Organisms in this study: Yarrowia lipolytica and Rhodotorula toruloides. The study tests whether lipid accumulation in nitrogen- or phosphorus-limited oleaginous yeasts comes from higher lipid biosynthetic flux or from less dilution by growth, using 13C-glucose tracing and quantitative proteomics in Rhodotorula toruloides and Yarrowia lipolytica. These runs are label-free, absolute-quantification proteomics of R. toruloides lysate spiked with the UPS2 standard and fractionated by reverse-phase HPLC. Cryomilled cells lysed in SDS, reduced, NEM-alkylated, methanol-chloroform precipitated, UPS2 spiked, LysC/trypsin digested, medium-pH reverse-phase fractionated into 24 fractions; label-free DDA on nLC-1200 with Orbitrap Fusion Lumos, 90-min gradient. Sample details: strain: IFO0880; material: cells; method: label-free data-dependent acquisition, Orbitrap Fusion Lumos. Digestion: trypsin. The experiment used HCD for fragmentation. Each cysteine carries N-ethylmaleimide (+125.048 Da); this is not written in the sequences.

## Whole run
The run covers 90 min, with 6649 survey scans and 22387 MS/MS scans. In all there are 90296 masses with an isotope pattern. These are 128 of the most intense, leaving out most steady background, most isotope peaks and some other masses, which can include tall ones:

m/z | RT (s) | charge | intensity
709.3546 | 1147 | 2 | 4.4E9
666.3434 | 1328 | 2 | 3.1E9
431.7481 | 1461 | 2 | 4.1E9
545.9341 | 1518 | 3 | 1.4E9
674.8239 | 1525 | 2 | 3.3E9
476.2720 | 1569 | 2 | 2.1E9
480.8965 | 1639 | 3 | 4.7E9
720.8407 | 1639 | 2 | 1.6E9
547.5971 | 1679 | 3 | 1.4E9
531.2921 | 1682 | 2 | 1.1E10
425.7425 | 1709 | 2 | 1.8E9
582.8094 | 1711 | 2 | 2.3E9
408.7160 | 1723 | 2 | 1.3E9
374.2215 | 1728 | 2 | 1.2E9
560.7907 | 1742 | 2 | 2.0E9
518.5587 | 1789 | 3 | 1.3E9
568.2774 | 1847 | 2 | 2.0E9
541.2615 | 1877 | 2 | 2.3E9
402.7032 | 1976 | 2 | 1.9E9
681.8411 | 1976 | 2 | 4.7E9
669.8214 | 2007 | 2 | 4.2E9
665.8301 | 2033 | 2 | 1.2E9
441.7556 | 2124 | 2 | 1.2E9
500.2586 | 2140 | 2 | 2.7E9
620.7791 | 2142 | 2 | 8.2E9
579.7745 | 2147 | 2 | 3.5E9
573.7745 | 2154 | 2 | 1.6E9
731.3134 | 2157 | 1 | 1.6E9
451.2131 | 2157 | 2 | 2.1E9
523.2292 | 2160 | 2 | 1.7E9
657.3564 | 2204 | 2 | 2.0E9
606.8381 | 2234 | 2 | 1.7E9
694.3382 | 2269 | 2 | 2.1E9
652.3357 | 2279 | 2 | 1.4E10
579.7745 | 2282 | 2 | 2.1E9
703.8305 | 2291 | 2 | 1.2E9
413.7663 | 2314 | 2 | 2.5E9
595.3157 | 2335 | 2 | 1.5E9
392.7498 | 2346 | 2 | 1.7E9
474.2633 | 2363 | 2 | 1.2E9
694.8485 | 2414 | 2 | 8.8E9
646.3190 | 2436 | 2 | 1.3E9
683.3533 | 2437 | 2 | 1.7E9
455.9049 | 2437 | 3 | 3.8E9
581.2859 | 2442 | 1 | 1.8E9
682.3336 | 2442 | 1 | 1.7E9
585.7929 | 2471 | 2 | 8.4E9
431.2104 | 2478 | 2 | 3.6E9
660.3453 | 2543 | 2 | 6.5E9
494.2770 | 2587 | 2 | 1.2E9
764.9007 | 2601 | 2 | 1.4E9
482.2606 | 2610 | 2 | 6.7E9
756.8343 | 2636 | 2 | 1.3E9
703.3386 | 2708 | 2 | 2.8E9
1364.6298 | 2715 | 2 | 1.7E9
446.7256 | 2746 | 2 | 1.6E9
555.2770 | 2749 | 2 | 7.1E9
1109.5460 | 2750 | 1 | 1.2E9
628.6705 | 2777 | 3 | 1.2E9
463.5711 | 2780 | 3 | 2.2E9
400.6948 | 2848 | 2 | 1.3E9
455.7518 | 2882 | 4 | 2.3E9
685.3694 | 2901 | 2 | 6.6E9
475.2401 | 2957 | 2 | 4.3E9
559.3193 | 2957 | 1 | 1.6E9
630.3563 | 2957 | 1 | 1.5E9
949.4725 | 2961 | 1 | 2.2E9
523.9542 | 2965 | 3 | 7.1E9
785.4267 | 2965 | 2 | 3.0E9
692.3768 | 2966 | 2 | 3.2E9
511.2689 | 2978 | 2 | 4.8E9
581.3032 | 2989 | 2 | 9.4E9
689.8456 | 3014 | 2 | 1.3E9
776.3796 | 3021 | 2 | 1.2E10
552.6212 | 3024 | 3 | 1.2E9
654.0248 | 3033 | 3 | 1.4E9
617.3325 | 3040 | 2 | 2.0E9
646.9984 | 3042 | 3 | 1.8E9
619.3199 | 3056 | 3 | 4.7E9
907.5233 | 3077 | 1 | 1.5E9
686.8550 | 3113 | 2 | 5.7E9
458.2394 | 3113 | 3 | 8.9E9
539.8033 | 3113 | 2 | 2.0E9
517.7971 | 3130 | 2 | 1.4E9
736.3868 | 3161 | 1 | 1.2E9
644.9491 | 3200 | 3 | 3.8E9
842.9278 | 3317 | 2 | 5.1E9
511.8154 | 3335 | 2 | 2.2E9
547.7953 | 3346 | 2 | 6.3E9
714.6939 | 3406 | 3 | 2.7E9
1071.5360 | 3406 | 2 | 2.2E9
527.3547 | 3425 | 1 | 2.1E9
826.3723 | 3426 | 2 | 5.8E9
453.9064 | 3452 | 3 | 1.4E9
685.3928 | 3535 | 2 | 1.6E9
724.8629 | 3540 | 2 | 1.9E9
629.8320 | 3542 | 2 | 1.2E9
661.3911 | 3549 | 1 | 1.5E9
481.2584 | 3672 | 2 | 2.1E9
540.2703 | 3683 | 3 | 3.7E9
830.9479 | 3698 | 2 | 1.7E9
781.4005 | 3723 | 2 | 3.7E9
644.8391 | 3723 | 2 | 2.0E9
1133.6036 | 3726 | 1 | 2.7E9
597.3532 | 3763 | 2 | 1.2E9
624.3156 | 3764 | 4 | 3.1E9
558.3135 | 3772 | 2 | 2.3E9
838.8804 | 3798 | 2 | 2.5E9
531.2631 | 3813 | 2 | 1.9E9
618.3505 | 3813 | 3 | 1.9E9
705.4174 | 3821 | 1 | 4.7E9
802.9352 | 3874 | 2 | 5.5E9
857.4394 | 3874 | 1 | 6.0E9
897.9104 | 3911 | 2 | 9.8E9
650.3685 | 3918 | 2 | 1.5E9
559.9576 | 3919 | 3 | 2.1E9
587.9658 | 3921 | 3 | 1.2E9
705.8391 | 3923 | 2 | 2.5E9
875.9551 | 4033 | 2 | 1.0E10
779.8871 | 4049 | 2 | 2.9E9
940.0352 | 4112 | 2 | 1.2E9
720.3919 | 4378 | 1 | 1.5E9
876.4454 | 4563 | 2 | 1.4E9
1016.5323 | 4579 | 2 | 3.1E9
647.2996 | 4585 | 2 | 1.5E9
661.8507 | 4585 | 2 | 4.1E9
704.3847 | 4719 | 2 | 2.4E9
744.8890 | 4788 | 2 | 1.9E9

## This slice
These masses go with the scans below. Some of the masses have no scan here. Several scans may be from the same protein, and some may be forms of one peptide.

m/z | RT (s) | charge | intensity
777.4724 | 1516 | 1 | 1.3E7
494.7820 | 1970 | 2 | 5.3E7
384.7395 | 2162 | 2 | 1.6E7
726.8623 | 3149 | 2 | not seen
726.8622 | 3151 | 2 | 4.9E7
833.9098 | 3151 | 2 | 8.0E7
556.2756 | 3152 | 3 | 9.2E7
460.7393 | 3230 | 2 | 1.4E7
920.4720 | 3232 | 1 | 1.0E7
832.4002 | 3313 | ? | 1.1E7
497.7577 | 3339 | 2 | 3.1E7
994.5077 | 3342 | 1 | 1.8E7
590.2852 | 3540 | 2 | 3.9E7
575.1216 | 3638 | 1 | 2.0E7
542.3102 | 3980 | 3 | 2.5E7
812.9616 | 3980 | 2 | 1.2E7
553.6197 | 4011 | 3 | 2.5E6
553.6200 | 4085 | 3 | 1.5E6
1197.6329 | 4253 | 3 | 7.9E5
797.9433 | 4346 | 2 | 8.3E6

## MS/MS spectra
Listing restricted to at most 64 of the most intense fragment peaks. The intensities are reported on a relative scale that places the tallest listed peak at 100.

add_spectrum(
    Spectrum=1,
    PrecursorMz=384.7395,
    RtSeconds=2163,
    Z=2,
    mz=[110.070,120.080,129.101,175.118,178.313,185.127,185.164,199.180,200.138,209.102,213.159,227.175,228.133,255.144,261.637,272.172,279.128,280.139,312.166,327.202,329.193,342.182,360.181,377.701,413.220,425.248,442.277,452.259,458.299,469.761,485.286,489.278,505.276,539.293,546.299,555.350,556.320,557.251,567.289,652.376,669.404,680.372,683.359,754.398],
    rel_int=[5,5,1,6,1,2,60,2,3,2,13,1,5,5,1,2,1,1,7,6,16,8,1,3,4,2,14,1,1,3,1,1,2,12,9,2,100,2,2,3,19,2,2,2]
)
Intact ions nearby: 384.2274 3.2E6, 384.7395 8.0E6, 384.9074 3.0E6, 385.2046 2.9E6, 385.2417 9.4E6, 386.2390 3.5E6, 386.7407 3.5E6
Ions assigned:
  175.118 y1+
  185.164 a2+
  200.138 internal IN-CO
  213.159 b2+
  228.133 internal IN
  255.144 y2-NH3+
  272.172 y2+
  312.166 y3-NH3+
  327.202 b3+
  329.193 y3+
  425.248 y4-NH3+
  442.277 y4+
  539.293 y5-NH3+
  556.320 y5+
  652.376 y6-NH3+
  669.404 y6+
Peptide: VINLGPR
Match probability: 99%
Probably mixed in: VLIAAHGNSLR/3 at m/z 384.23, with y4+ 489.278, y5+ 546.299, y6+ 683.359, y7+ 754.398

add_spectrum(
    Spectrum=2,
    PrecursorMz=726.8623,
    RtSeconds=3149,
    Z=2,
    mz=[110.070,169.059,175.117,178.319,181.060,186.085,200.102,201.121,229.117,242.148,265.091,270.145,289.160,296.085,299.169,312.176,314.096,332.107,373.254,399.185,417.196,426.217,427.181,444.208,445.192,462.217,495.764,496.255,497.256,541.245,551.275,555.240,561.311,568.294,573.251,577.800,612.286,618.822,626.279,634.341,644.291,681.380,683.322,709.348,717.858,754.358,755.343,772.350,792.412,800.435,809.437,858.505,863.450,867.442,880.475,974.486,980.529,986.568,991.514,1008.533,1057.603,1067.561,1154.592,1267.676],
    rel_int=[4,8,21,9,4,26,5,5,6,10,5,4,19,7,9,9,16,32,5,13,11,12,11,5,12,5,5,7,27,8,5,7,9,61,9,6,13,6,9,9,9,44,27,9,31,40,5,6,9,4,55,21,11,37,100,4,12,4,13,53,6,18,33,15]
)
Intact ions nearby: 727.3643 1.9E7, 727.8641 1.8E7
Ions assigned:
  110.070 imm. H
  175.117 y1+
  186.085 internal AN
  200.102 internal QA
  201.121 internal DL-CO
  229.117 internal DL
  242.148 internal LQ
  312.176 y2+
  314.096 b3-H2O+
  332.107 b3+
  417.196 a4+
  426.217 y3+
  427.181 b4-H2O+
  444.208 internal SDLQ
  445.192 b4+
  496.255 y9-NH3++
  497.256 y4+
  551.275 y5-NH3+
  555.240 b5-H2O+
  561.311 y10++
  568.294 y5+
  573.251 b5+
  618.822 y11++
  626.279 b6-H2O+
  644.291 b6+
  681.380 y6+
  717.858 parent-H2O++
  772.350 b7+
  792.412 y7-NH3+
  809.437 y7+
  863.450 y8-NH3+
  880.475 y8+
  991.514 y9-NH3+
  1008.533 y9+
Peptide: ESDLQAQIAANHR
Match probability: 99%

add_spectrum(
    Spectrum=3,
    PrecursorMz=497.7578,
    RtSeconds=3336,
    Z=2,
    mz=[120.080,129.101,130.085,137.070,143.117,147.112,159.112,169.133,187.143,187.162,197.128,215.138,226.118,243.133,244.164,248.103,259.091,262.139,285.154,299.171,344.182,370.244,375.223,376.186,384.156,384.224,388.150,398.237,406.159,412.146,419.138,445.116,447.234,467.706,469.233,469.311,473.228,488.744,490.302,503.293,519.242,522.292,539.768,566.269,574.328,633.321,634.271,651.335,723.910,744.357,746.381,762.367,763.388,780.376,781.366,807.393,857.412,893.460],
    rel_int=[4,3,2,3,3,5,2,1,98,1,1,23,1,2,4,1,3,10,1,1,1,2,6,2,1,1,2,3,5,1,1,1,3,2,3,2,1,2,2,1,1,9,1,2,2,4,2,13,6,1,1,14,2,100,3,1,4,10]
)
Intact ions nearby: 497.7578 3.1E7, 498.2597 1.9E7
Ions assigned:
  120.080 imm. F
  129.101 y1-H2O+
  130.085 y1-NH3+
  147.112 y1+
  187.143 a2+
  197.128 b2-H2O+
  215.138 b2+
  243.133 internal LE
  259.091 internal EE
  262.139 y2+
  344.182 b3+
  375.223 y3+
  376.186 internal FLD
  388.150 internal EEF-H2O
  406.159 internal EEF
  447.234 y7++
  473.228 b4+
  519.242 internal LEEF
  522.292 y4+
  633.321 y5-H2O+
  651.335 y5+
  762.367 y6-H2O+
  780.376 y6+
  893.460 y7+
Peptide: TLEEFLDK
Match probability: 99%

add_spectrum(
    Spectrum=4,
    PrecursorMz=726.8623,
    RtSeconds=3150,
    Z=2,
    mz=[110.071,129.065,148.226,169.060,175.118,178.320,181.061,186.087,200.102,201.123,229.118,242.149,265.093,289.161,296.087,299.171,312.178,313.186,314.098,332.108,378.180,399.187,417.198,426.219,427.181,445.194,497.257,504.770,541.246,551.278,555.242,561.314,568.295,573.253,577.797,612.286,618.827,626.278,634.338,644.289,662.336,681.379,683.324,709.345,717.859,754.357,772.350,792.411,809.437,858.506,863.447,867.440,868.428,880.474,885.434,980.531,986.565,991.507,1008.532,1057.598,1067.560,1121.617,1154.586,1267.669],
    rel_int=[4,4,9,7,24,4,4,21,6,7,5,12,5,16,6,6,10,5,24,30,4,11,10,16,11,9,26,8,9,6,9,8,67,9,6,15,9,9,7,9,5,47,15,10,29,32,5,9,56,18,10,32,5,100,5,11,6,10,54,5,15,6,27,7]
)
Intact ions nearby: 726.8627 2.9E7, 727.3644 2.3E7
Same precursor as scan 2 and at about the same time. Shared peaks include scan 2's y4+, y5+, y6+, y7+, y8+, y9+, y10++ and y11++.
Ions assigned:
  110.071 imm. H
  175.118 y1+
  186.087 internal AN
  200.102 internal QA
  201.123 internal DL-CO
  229.118 internal DL
  242.149 internal LQ
  312.178 y2+
  313.186 internal LQA
  314.098 b3-H2O+
  332.108 b3+
  417.198 a4+
  426.219 y3+
  427.181 b4-H2O+
  445.194 b4+
  497.257 y4+
  504.770 y9++
  555.242 b5-H2O+
  561.314 y10++
  568.295 y5+
  573.253 b5+
  618.827 y11++
  626.278 b6-H2O+
  644.289 b6+
  662.336 y12++
  681.379 y6+
  717.859 parent-H2O++
  772.350 b7+
  792.411 y7-NH3+
  809.437 y7+
  863.447 y8-NH3+
  880.474 y8+
  885.434 b8+
  991.507 y9-NH3+
  1008.532 y9+
  1121.617 y10+
Peptide: ESDLQAQIAANHR
Match probability: 99%

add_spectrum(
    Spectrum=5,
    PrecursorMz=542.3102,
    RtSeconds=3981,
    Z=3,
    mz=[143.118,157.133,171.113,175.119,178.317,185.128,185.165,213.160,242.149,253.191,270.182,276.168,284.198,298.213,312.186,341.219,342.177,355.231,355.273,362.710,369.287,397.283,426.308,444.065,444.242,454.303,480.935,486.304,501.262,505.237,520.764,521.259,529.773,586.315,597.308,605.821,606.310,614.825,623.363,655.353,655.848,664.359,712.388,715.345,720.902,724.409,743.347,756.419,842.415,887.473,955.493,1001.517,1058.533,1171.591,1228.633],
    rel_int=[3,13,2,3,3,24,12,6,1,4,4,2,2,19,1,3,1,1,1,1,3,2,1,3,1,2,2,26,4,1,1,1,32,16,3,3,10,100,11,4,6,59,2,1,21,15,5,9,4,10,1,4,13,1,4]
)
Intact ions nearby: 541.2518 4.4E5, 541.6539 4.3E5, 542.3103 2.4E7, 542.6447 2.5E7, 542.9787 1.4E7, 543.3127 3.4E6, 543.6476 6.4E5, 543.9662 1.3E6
Ions assigned:
  143.118 internal GL-CO
  157.133 a2+
  171.113 internal GL
  175.119 y1+
  185.128 b2+
  185.165 internal IV-CO
  213.160 internal IV
  270.182 internal IVG
  276.168 y2+
  284.198 internal AIV
  298.213 b3+
  312.186 y5++
  341.219 internal AIVG
  342.177 internal GLGN
  362.710 y6++
  369.287 a4+
  397.283 b4+
  426.308 a5+
  444.242 y7++
  454.303 b5+
  480.935 y13+++
  486.304 y4+
  501.262 y8++
  520.764 y9-H2O++
  521.259 y9-NH3++
  529.773 y9++
  586.315 y10++
  605.821 y11-H2O++
  606.310 y11-NH3++
  614.825 y11++
  623.363 y5+
  655.353 y12-H2O++
  655.848 y12-NH3++
  664.359 y12++
  712.388 y13-NH3++
  720.902 y13++
  724.409 y6+
  756.419 y14++
  887.473 y7+
  1001.517 y8+
  1058.533 y9+
  1228.633 y11+
Peptide: LAIVGLGNYTHPLTR
Match probability: 99%

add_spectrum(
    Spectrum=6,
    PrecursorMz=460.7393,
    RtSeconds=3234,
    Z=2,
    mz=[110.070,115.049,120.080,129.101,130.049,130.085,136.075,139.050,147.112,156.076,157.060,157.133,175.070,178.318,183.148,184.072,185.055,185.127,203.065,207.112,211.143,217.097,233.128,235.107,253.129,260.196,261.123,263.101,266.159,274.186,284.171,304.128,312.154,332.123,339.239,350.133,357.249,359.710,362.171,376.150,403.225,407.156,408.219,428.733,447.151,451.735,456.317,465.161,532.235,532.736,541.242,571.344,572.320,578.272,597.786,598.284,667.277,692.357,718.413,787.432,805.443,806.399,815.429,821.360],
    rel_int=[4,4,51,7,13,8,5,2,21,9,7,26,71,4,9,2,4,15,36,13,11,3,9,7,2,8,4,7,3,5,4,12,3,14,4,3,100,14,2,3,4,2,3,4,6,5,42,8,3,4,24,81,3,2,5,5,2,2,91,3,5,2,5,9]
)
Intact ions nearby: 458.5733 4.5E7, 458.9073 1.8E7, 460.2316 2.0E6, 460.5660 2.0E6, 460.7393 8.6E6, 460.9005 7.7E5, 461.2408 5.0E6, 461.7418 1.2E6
Ions assigned:
  120.080 imm. F
  129.101 y1-H2O+
  130.085 y1-NH3+
  147.112 y1+
  175.070 a2+
  183.148 internal PL-CO
  185.055 b2-H2O+
  203.065 b2+
  207.112 internal SF-CO
  211.143 internal PL
  217.097 internal SF-H2O
  235.107 internal SF
  260.196 y2+
  263.101 internal FD
  312.154 internal DVP
  332.123 b3-H2O+
  339.239 y3-H2O+
  350.133 b3+
  357.249 y3+
  359.710 y6++
  362.171 internal FDV
  403.225 y7++
  447.151 b4-H2O+
  451.735 parent-H2O++
  456.317 y4+
  465.161 b4+
  571.344 y5+
  718.413 y6+
  787.432 y7-H2O+
  805.443 y7+
Peptide: DSFDVPLK
Match probability: 99%

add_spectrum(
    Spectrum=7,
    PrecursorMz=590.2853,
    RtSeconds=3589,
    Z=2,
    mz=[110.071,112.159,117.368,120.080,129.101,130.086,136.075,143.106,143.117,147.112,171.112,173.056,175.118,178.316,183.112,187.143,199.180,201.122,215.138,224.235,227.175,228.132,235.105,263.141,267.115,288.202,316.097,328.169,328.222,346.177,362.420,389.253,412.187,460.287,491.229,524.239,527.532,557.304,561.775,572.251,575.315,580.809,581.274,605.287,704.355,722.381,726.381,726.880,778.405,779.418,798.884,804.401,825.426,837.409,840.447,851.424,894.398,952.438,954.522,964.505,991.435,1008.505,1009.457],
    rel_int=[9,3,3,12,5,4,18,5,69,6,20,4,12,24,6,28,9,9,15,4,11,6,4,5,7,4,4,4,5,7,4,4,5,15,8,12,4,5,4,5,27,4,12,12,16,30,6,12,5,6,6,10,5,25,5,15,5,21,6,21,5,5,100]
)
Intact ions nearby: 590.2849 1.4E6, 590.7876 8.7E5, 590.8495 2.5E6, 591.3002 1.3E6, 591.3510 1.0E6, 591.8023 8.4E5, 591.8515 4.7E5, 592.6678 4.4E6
Ions assigned:
  120.080 imm. F
  143.117 a2+
  171.112 b2+
  173.056 internal GD
  175.118 y1+
  187.143 internal TL-CO
  215.138 internal TL
  228.132 b3+
  288.202 y2+
  389.253 y3+
  460.287 y4+
  557.304 y5-H2O+
  561.775 y10++
  575.315 y5+
  581.274 parent-H2O++
  722.381 y6+
  837.409 y7+
  952.438 y8+
  991.435 y9-H2O+
  1009.457 y9+
Peptide: GLGDDFDATLR
Match probability: 99%

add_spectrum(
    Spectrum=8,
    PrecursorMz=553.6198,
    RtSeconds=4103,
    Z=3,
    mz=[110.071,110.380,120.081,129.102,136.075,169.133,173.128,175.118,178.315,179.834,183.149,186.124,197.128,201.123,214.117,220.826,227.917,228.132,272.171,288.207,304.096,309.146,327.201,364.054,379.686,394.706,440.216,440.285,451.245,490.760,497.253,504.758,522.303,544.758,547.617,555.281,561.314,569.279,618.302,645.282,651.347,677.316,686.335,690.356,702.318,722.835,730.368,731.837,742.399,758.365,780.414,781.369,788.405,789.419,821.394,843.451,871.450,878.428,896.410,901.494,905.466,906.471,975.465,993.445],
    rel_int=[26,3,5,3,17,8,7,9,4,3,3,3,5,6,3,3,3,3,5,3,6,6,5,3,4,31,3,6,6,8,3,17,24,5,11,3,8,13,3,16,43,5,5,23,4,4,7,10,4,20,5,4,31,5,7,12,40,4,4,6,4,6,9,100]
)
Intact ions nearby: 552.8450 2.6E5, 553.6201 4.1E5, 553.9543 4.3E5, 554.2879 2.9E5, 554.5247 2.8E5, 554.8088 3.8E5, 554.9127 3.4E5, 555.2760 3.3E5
Ions assigned:
  110.071 imm. H
  120.081 imm. F
  136.075 imm. Y
  173.128 internal SI-CO
  175.118 y1+
  201.123 internal SI
  288.207 y2+
  379.686 b5++
  394.706 y6++
  451.245 y7++
  504.758 b7++
  522.303 y4+
  547.617 parent-H2O+++
  569.279 b8++
  645.282 b4+
  651.347 y5+
  686.335 b10++
  730.368 a5+
  758.365 b5+
  788.405 y6+
  843.451 a6+
  871.450 b6+
  901.494 y7+
Peptide: RYPCLLHEFSIR
Match probability: 99%

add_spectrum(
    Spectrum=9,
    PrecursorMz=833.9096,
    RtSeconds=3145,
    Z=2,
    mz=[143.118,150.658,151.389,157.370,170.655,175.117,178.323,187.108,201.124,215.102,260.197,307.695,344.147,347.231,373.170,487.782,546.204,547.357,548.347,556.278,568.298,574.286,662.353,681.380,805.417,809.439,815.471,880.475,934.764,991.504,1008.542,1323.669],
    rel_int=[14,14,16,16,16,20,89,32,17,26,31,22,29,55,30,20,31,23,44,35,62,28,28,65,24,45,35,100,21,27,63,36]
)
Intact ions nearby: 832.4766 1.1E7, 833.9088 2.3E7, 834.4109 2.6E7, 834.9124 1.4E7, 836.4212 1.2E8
Against scan 2, this peptide measures about 214.09 Da heavier. Shared peaks include that scan's y1+, y5+, y6+, y7+, y8+ and y9+. Moved by the same mass: that scan's b3+ to 546.204 (b5+ here).
Ions assigned:
  175.117 y1+
  187.108 a2+
  215.102 b2+
  344.147 b3+
  546.204 b5+
  568.298 y5+
  662.353 y12++
  681.380 y6+
  809.439 y7+
  880.475 y8+
  991.504 y9-NH3+
  1008.542 y9+
  1323.669 y12+
Peptide: DVESDLQAQIAANHR
Match probability: 99%

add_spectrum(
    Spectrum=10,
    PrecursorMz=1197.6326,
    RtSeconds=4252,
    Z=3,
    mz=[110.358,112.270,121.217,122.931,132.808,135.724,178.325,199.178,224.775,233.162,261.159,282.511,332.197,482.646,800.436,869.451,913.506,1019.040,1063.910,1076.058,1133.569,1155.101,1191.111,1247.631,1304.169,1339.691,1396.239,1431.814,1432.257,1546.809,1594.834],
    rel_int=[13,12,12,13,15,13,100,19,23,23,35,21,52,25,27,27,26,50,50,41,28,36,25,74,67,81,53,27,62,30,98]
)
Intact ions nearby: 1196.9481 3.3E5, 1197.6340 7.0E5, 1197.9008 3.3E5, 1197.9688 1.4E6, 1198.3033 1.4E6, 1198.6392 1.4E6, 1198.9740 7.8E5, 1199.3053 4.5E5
Ions assigned:
  233.162 a2+
  261.159 b2+
  332.197 b3+
  800.436 b9+
  869.451 y18++
  913.506 b10+
  1019.040 y21++
  1076.058 y22++
  1155.101 y24++
  1247.631 y26++
  1304.169 y27++
  1339.691 y28++
  1396.239 y29++
  1594.834 y34++
Peptide: LFAAPASAALAINASANPTTPTSSSRPAAPAPIATSAR
Match probability: 90%

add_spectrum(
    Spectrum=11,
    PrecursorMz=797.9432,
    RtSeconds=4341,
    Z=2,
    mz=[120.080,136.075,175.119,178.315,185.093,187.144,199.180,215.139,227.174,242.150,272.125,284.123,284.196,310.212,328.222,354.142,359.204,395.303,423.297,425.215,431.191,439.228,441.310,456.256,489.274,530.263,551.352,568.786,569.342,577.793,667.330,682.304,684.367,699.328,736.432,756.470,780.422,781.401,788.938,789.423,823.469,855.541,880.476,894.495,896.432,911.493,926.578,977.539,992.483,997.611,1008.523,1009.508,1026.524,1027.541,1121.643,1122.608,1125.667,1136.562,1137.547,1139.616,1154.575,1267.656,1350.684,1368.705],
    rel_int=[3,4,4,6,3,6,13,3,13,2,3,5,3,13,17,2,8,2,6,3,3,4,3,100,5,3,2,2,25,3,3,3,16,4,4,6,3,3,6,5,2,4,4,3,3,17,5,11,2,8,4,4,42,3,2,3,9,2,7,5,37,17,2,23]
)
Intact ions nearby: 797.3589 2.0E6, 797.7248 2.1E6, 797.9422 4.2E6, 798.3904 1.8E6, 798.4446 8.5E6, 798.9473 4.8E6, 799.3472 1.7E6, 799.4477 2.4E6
Ions assigned:
  175.119 y1+
  185.093 internal PS
  187.144 internal LT-CO
  199.180 a2+
  215.139 internal LT
  227.174 b2+
  242.150 internal LQ
  310.212 b3-H2O+
  328.222 b3+
  359.204 y3+
  423.297 b4-H2O+
  439.228 y4-NH3+
  441.310 b4+
  456.256 y4+
  551.352 b5-H2O+
  568.786 y10-H2O++
  569.342 y5+
  577.793 y10++
  667.330 y6-NH3+
  684.367 y6+
  780.422 b7-H2O+
  781.401 b7-NH3+
  788.938 parent-H2O++
  789.423 parent-NH3++
  894.495 b8-NH3+
  911.493 y8+
  1008.523 b9-H2O+
  1009.508 b9-NH3+
  1026.524 y9+
  1122.608 b10-NH3+
  1136.562 y10-H2O+
  1137.547 y10-NH3+
  1139.616 b10+
  1154.575 y10+
  1267.656 y11+
  1350.684 y12-H2O+
  1368.705 y12+
Peptide: LLTLQDNLDLPPSR
Match probability: 99%

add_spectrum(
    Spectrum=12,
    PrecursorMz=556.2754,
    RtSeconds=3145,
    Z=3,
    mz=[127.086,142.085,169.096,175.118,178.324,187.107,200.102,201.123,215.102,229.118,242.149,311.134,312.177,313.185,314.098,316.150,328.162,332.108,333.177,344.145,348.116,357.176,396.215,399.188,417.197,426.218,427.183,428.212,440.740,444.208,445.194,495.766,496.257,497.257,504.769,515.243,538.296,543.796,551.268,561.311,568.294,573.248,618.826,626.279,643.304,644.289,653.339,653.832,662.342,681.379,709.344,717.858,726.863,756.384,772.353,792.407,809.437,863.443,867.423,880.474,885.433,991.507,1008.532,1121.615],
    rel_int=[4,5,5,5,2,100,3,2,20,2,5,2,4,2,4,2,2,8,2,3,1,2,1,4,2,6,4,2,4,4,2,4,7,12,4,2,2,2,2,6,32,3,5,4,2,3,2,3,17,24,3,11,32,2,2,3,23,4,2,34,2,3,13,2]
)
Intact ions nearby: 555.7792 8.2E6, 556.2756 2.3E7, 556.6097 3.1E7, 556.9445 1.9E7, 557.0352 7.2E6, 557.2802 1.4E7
The same neutral mass as scan 9, at another charge and at about the same time. Recurring here: that scan's b3+, y1+, y5+, y6+, y7+, y8+, y9+ and y12++.
Ions assigned:
  175.118 y1+
  187.107 a2+
  200.102 internal QA
  201.123 internal VE-CO
  215.102 b2+
  229.118 internal VE
  242.149 internal LQ
  312.177 y2+
  313.185 internal LQA
  314.098 internal ESD-H2O
  316.150 a3+
  328.162 internal QAQ
  332.108 internal ESD
  344.145 b3+
  357.176 internal DLQ
  426.218 y3+
  428.212 internal DLQA
  440.740 y8++
  444.208 internal SDLQ
  445.194 internal ESDL
  496.257 y9-NH3++
  497.257 y4+
  504.769 y9++
  551.268 y5-NH3+
  561.311 y10++
  568.294 y5+
  618.826 y11++
  653.339 y12-H2O++
  653.832 y12-NH3++
  662.342 y12++
  681.379 y6+
  717.858 y13-H2O++
  726.863 y13++
  792.407 y7-NH3+
  809.437 y7+
  863.443 y8-NH3+
  880.474 y8+
  991.507 y9-NH3+
  1008.532 y9+
  1121.615 y10+
Peptide: DVESDLQAQIAANHR
Match probability: 99%

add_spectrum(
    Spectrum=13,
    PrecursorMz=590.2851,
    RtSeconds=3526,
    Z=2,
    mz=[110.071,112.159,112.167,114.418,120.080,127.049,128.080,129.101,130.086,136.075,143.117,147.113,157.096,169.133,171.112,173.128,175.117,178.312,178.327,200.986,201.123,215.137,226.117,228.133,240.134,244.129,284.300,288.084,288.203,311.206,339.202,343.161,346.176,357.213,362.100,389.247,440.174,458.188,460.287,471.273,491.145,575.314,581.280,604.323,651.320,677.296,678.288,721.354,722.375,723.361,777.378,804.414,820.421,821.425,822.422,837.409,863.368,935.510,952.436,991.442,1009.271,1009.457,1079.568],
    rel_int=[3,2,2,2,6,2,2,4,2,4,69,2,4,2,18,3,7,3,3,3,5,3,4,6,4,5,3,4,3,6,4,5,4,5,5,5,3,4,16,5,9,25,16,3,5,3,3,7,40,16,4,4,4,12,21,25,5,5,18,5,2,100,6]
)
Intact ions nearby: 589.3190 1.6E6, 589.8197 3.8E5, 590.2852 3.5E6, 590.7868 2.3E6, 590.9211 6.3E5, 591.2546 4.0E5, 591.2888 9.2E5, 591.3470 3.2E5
Same precursor as scan 7. The peaks in common include that scan's y2+, y3+, y4+, y5+, y6+, y7+, y8+ and y9+.
Ions assigned:
  120.080 imm. F
  143.117 a2+
  171.112 b2+
  175.117 y1+
  215.137 internal TL
  228.133 b3+
  288.084 internal GDD
  288.203 y2+
  343.161 b4+
  389.247 y3+
  440.174 b5-H2O+
  458.188 b5+
  460.287 y4+
  575.314 y5+
  581.280 parent-H2O++
  722.375 y6+
  837.409 y7+
  952.436 y8+
  991.442 y9-H2O+
  1009.457 y9+
Peptide: GLGDDFDATLR
Match probability: 99%

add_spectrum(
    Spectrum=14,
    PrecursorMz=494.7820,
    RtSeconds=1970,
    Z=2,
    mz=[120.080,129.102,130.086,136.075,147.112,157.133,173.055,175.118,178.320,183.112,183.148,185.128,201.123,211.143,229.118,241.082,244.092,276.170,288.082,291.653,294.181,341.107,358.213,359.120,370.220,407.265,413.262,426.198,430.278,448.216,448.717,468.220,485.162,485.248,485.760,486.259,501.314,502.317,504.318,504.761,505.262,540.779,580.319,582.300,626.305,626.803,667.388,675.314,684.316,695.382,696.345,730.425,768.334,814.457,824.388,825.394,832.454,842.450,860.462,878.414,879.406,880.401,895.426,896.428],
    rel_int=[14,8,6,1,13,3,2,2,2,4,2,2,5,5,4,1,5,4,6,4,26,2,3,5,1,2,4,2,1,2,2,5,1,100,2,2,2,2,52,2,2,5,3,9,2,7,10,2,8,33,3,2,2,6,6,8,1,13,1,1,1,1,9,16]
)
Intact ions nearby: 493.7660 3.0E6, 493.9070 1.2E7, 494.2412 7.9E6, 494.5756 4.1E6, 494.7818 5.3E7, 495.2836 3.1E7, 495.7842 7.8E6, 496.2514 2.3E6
Ions assigned:
  120.080 imm. F
  129.102 y1-H2O+
  130.086 y1-NH3+
  147.112 y1+
  183.148 internal PL-CO
  211.143 internal PL
  276.170 y2-H2O+
  291.653 b6++
  294.181 y2+
  358.213 internal PLF
  370.220 b4+
  407.265 y3+
  468.220 b5-NH3+
  485.248 b5+
  504.318 y4+
  582.300 b6+
  667.388 a7+
  695.382 b7+
  814.457 a8+
  832.454 y8+
  842.450 b8+
Peptide: RAAADPLFK
Match probability: 99%

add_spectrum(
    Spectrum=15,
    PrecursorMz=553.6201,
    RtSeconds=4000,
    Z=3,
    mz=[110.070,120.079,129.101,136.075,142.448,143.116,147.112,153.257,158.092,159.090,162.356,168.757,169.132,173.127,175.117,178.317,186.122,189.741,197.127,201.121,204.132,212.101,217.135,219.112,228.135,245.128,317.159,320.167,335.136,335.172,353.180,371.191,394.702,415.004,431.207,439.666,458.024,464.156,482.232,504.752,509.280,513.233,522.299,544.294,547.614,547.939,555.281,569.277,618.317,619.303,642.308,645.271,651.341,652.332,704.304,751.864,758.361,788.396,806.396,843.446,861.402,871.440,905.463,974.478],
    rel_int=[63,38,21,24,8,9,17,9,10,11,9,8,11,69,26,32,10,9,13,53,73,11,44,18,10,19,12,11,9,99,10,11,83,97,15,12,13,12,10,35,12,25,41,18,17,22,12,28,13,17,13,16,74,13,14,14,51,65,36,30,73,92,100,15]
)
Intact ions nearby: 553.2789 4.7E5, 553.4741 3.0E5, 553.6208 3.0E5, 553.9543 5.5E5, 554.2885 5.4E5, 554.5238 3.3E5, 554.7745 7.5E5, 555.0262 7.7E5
Same precursor as scan 8, but 2 min earlier. The peaks in common include scan 8's b6+, b7++, b8++, y1+, y4+, y5+, y6+ and y6++.
Ions assigned:
  110.070 imm. H
  120.079 imm. F
  136.075 imm. Y
  158.092 y1-NH3+
  175.117 y1+
  320.167 b2+
  394.702 y6++
  504.752 b7++
  522.299 y4+
  547.614 parent-H2O+++
  547.939 parent-NH3+++
  569.277 b8++
  645.271 b4+
  651.341 y5+
  751.864 y11++
  758.361 b5+
  788.396 y6+
  843.446 a6+
  871.440 b6+
Peptide: RYPCLLHEFSIR
Match probability: 99%

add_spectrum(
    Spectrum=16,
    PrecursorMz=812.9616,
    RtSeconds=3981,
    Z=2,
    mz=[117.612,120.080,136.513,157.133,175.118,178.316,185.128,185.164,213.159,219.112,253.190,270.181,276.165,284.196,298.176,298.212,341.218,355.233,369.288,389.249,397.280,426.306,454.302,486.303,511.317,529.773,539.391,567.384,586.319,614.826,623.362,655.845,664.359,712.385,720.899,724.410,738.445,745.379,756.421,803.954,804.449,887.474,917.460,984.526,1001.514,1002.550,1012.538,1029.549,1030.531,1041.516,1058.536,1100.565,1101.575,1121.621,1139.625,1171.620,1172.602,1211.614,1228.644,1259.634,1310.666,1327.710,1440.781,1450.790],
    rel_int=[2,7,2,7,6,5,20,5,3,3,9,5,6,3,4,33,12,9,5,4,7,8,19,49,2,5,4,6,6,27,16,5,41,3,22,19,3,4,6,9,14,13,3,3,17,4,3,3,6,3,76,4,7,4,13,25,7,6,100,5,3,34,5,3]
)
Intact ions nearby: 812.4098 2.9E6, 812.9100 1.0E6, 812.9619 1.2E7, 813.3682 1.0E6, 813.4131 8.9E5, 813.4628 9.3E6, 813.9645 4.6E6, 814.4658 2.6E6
Same neutral mass as scan 5, in a different charge state and at about the same time. Shared peaks include that scan's y9+, y9++, y10++, y11+, y11++, y12++, y13++ and y14++.
Ions assigned:
  157.133 a2+
  175.118 y1+
  185.128 b2+
  185.164 internal IV-CO
  213.159 internal IV
  270.181 internal IVG
  276.165 y2+
  284.196 internal AIV
  298.212 b3+
  341.218 internal AIVG
  369.288 a4+
  389.249 y3+
  397.280 b4+
  426.306 a5+
  454.302 b5+
  486.303 y4+
  529.773 y9++
  539.391 a6+
  567.384 b6+
  586.319 y10++
  614.826 y11++
  623.362 y5+
  655.845 y12-NH3++
  664.359 y12++
  712.385 y13-NH3++
  720.899 y13++
  724.410 y6+
  738.445 b8+
  756.421 y14++
  803.954 parent-H2O++
  804.449 parent-NH3++
  887.474 y7+
  1001.514 y8+
  1002.550 b10+
  1041.516 y9-NH3+
  1058.536 y9+
  1121.621 b11-H2O+
  1139.625 b11+
  1171.620 y10+
  1211.614 y11-NH3+
  1228.644 y11+
  1327.710 y12+
  1440.781 y13+
  1450.790 b14+
Peptide: LAIVGLGNYTHPLTR
Match probability: 99%

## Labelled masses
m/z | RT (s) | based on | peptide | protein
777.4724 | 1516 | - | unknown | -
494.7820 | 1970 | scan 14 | RAAADPLFK | Peptidyl-tRNA hydrolase-domain containing protein (A0A2T0ABL1)
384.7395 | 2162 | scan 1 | VINLGPR | Hydantoinase B/oxoprolinase domain-containing protein (A0A2T0A2F8)
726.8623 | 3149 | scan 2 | ESDLQAQIAANHR | Hydantoinase B/oxoprolinase domain-containing protein (A0A2T0A2F8)
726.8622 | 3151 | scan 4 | ESDLQAQIAANHR | Hydantoinase B/oxoprolinase domain-containing protein (A0A2T0A2F8)
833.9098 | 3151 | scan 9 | DVESDLQAQIAANHR | Hydantoinase B/oxoprolinase domain-containing protein (A0A2T0A2F8)
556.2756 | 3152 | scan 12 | DVESDLQAQIAANHR | Hydantoinase B/oxoprolinase domain-containing protein (A0A2T0A2F8)
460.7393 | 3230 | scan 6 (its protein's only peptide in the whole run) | DSFDVPLK | BY PROTMAP: gi|647400356|emb|CDR45751.1| RHTO0S11e04170g1_1 [Rhodosporidium toruloides] (A0A0K3C820) (rests on one peptide)
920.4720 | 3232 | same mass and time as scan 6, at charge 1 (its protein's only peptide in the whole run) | DSFDVPLK | BY PROTMAP: gi|647400356|emb|CDR45751.1| RHTO0S11e04170g1_1 [Rhodosporidium toruloides] (A0A0K3C820) (rests on one peptide)
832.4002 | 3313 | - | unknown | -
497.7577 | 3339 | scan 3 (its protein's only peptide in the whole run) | TLEEFLDK | SET domain-containing protein (A0A0K3CEZ4) (rests on one peptide)
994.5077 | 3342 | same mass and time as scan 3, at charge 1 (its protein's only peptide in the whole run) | TLEEFLDK | SET domain-containing protein (A0A0K3CEZ4) (rests on one peptide)
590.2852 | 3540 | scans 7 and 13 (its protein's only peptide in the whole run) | GLGDDFDATLR | BY PROTMAP: gi|342321065|gb|EGU13003.1| Proteophosphoglycan ppg4 [Rhodotorula glutinis ATCC 204091] (A0A0K3CJ11) (rests on one peptide)
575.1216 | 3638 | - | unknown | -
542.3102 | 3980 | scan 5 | LAIVGLGNYTHPLTR | Peptidyl-tRNA hydrolase-domain containing protein (A0A2T0ABL1)
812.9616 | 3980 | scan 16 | LAIVGLGNYTHPLTR | Peptidyl-tRNA hydrolase-domain containing protein (A0A2T0ABL1)
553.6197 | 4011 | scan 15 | RYPCLLHEFSIR | Hydantoinase B/oxoprolinase domain-containing protein (A0A2T0A2F8)
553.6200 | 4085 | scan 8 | RYPCLLHEFSIR | Hydantoinase B/oxoprolinase domain-containing protein (A0A2T0A2F8)
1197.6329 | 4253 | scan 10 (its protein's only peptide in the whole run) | LFAAPASAALAINASANPTTPTSSSRPAAPAPIATSAR | BY PROTMAP: gi|472587351|gb|EMS24850.1| cytoplasmic dynein light intermediate chain 1 [Rhodosporidium toruloides NP11] gi|647401280|emb|CDR47408.1| RHTO0S14e03290g1_1 [Rhodosporidium toruloides] (A0A0K3CEI4) (rests on one peptide)
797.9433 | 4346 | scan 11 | LLTLQDNLDLPPSR | Peptidyl-tRNA hydrolase-domain containing protein (A0A2T0ABL1)

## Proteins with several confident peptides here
- Scans 1, 2, 4, 8, 9, 12 and 15: 4 peptides of Hydantoinase B/oxoprolinase domain-containing protein (AAT19DRAFT_9536, A0A2T0A2F8). These scans cover residues 200-214, 432-443 and 517-523 of its 584 residues.
- Scans 5, 11, 14 and 16: 3 peptides of Peptidyl-tRNA hydrolase-domain containing protein (AAT19DRAFT_14397, A0A2T0ABL1). These scans cover residues 15-29, 43-51 and 173-186 of its 274 residues.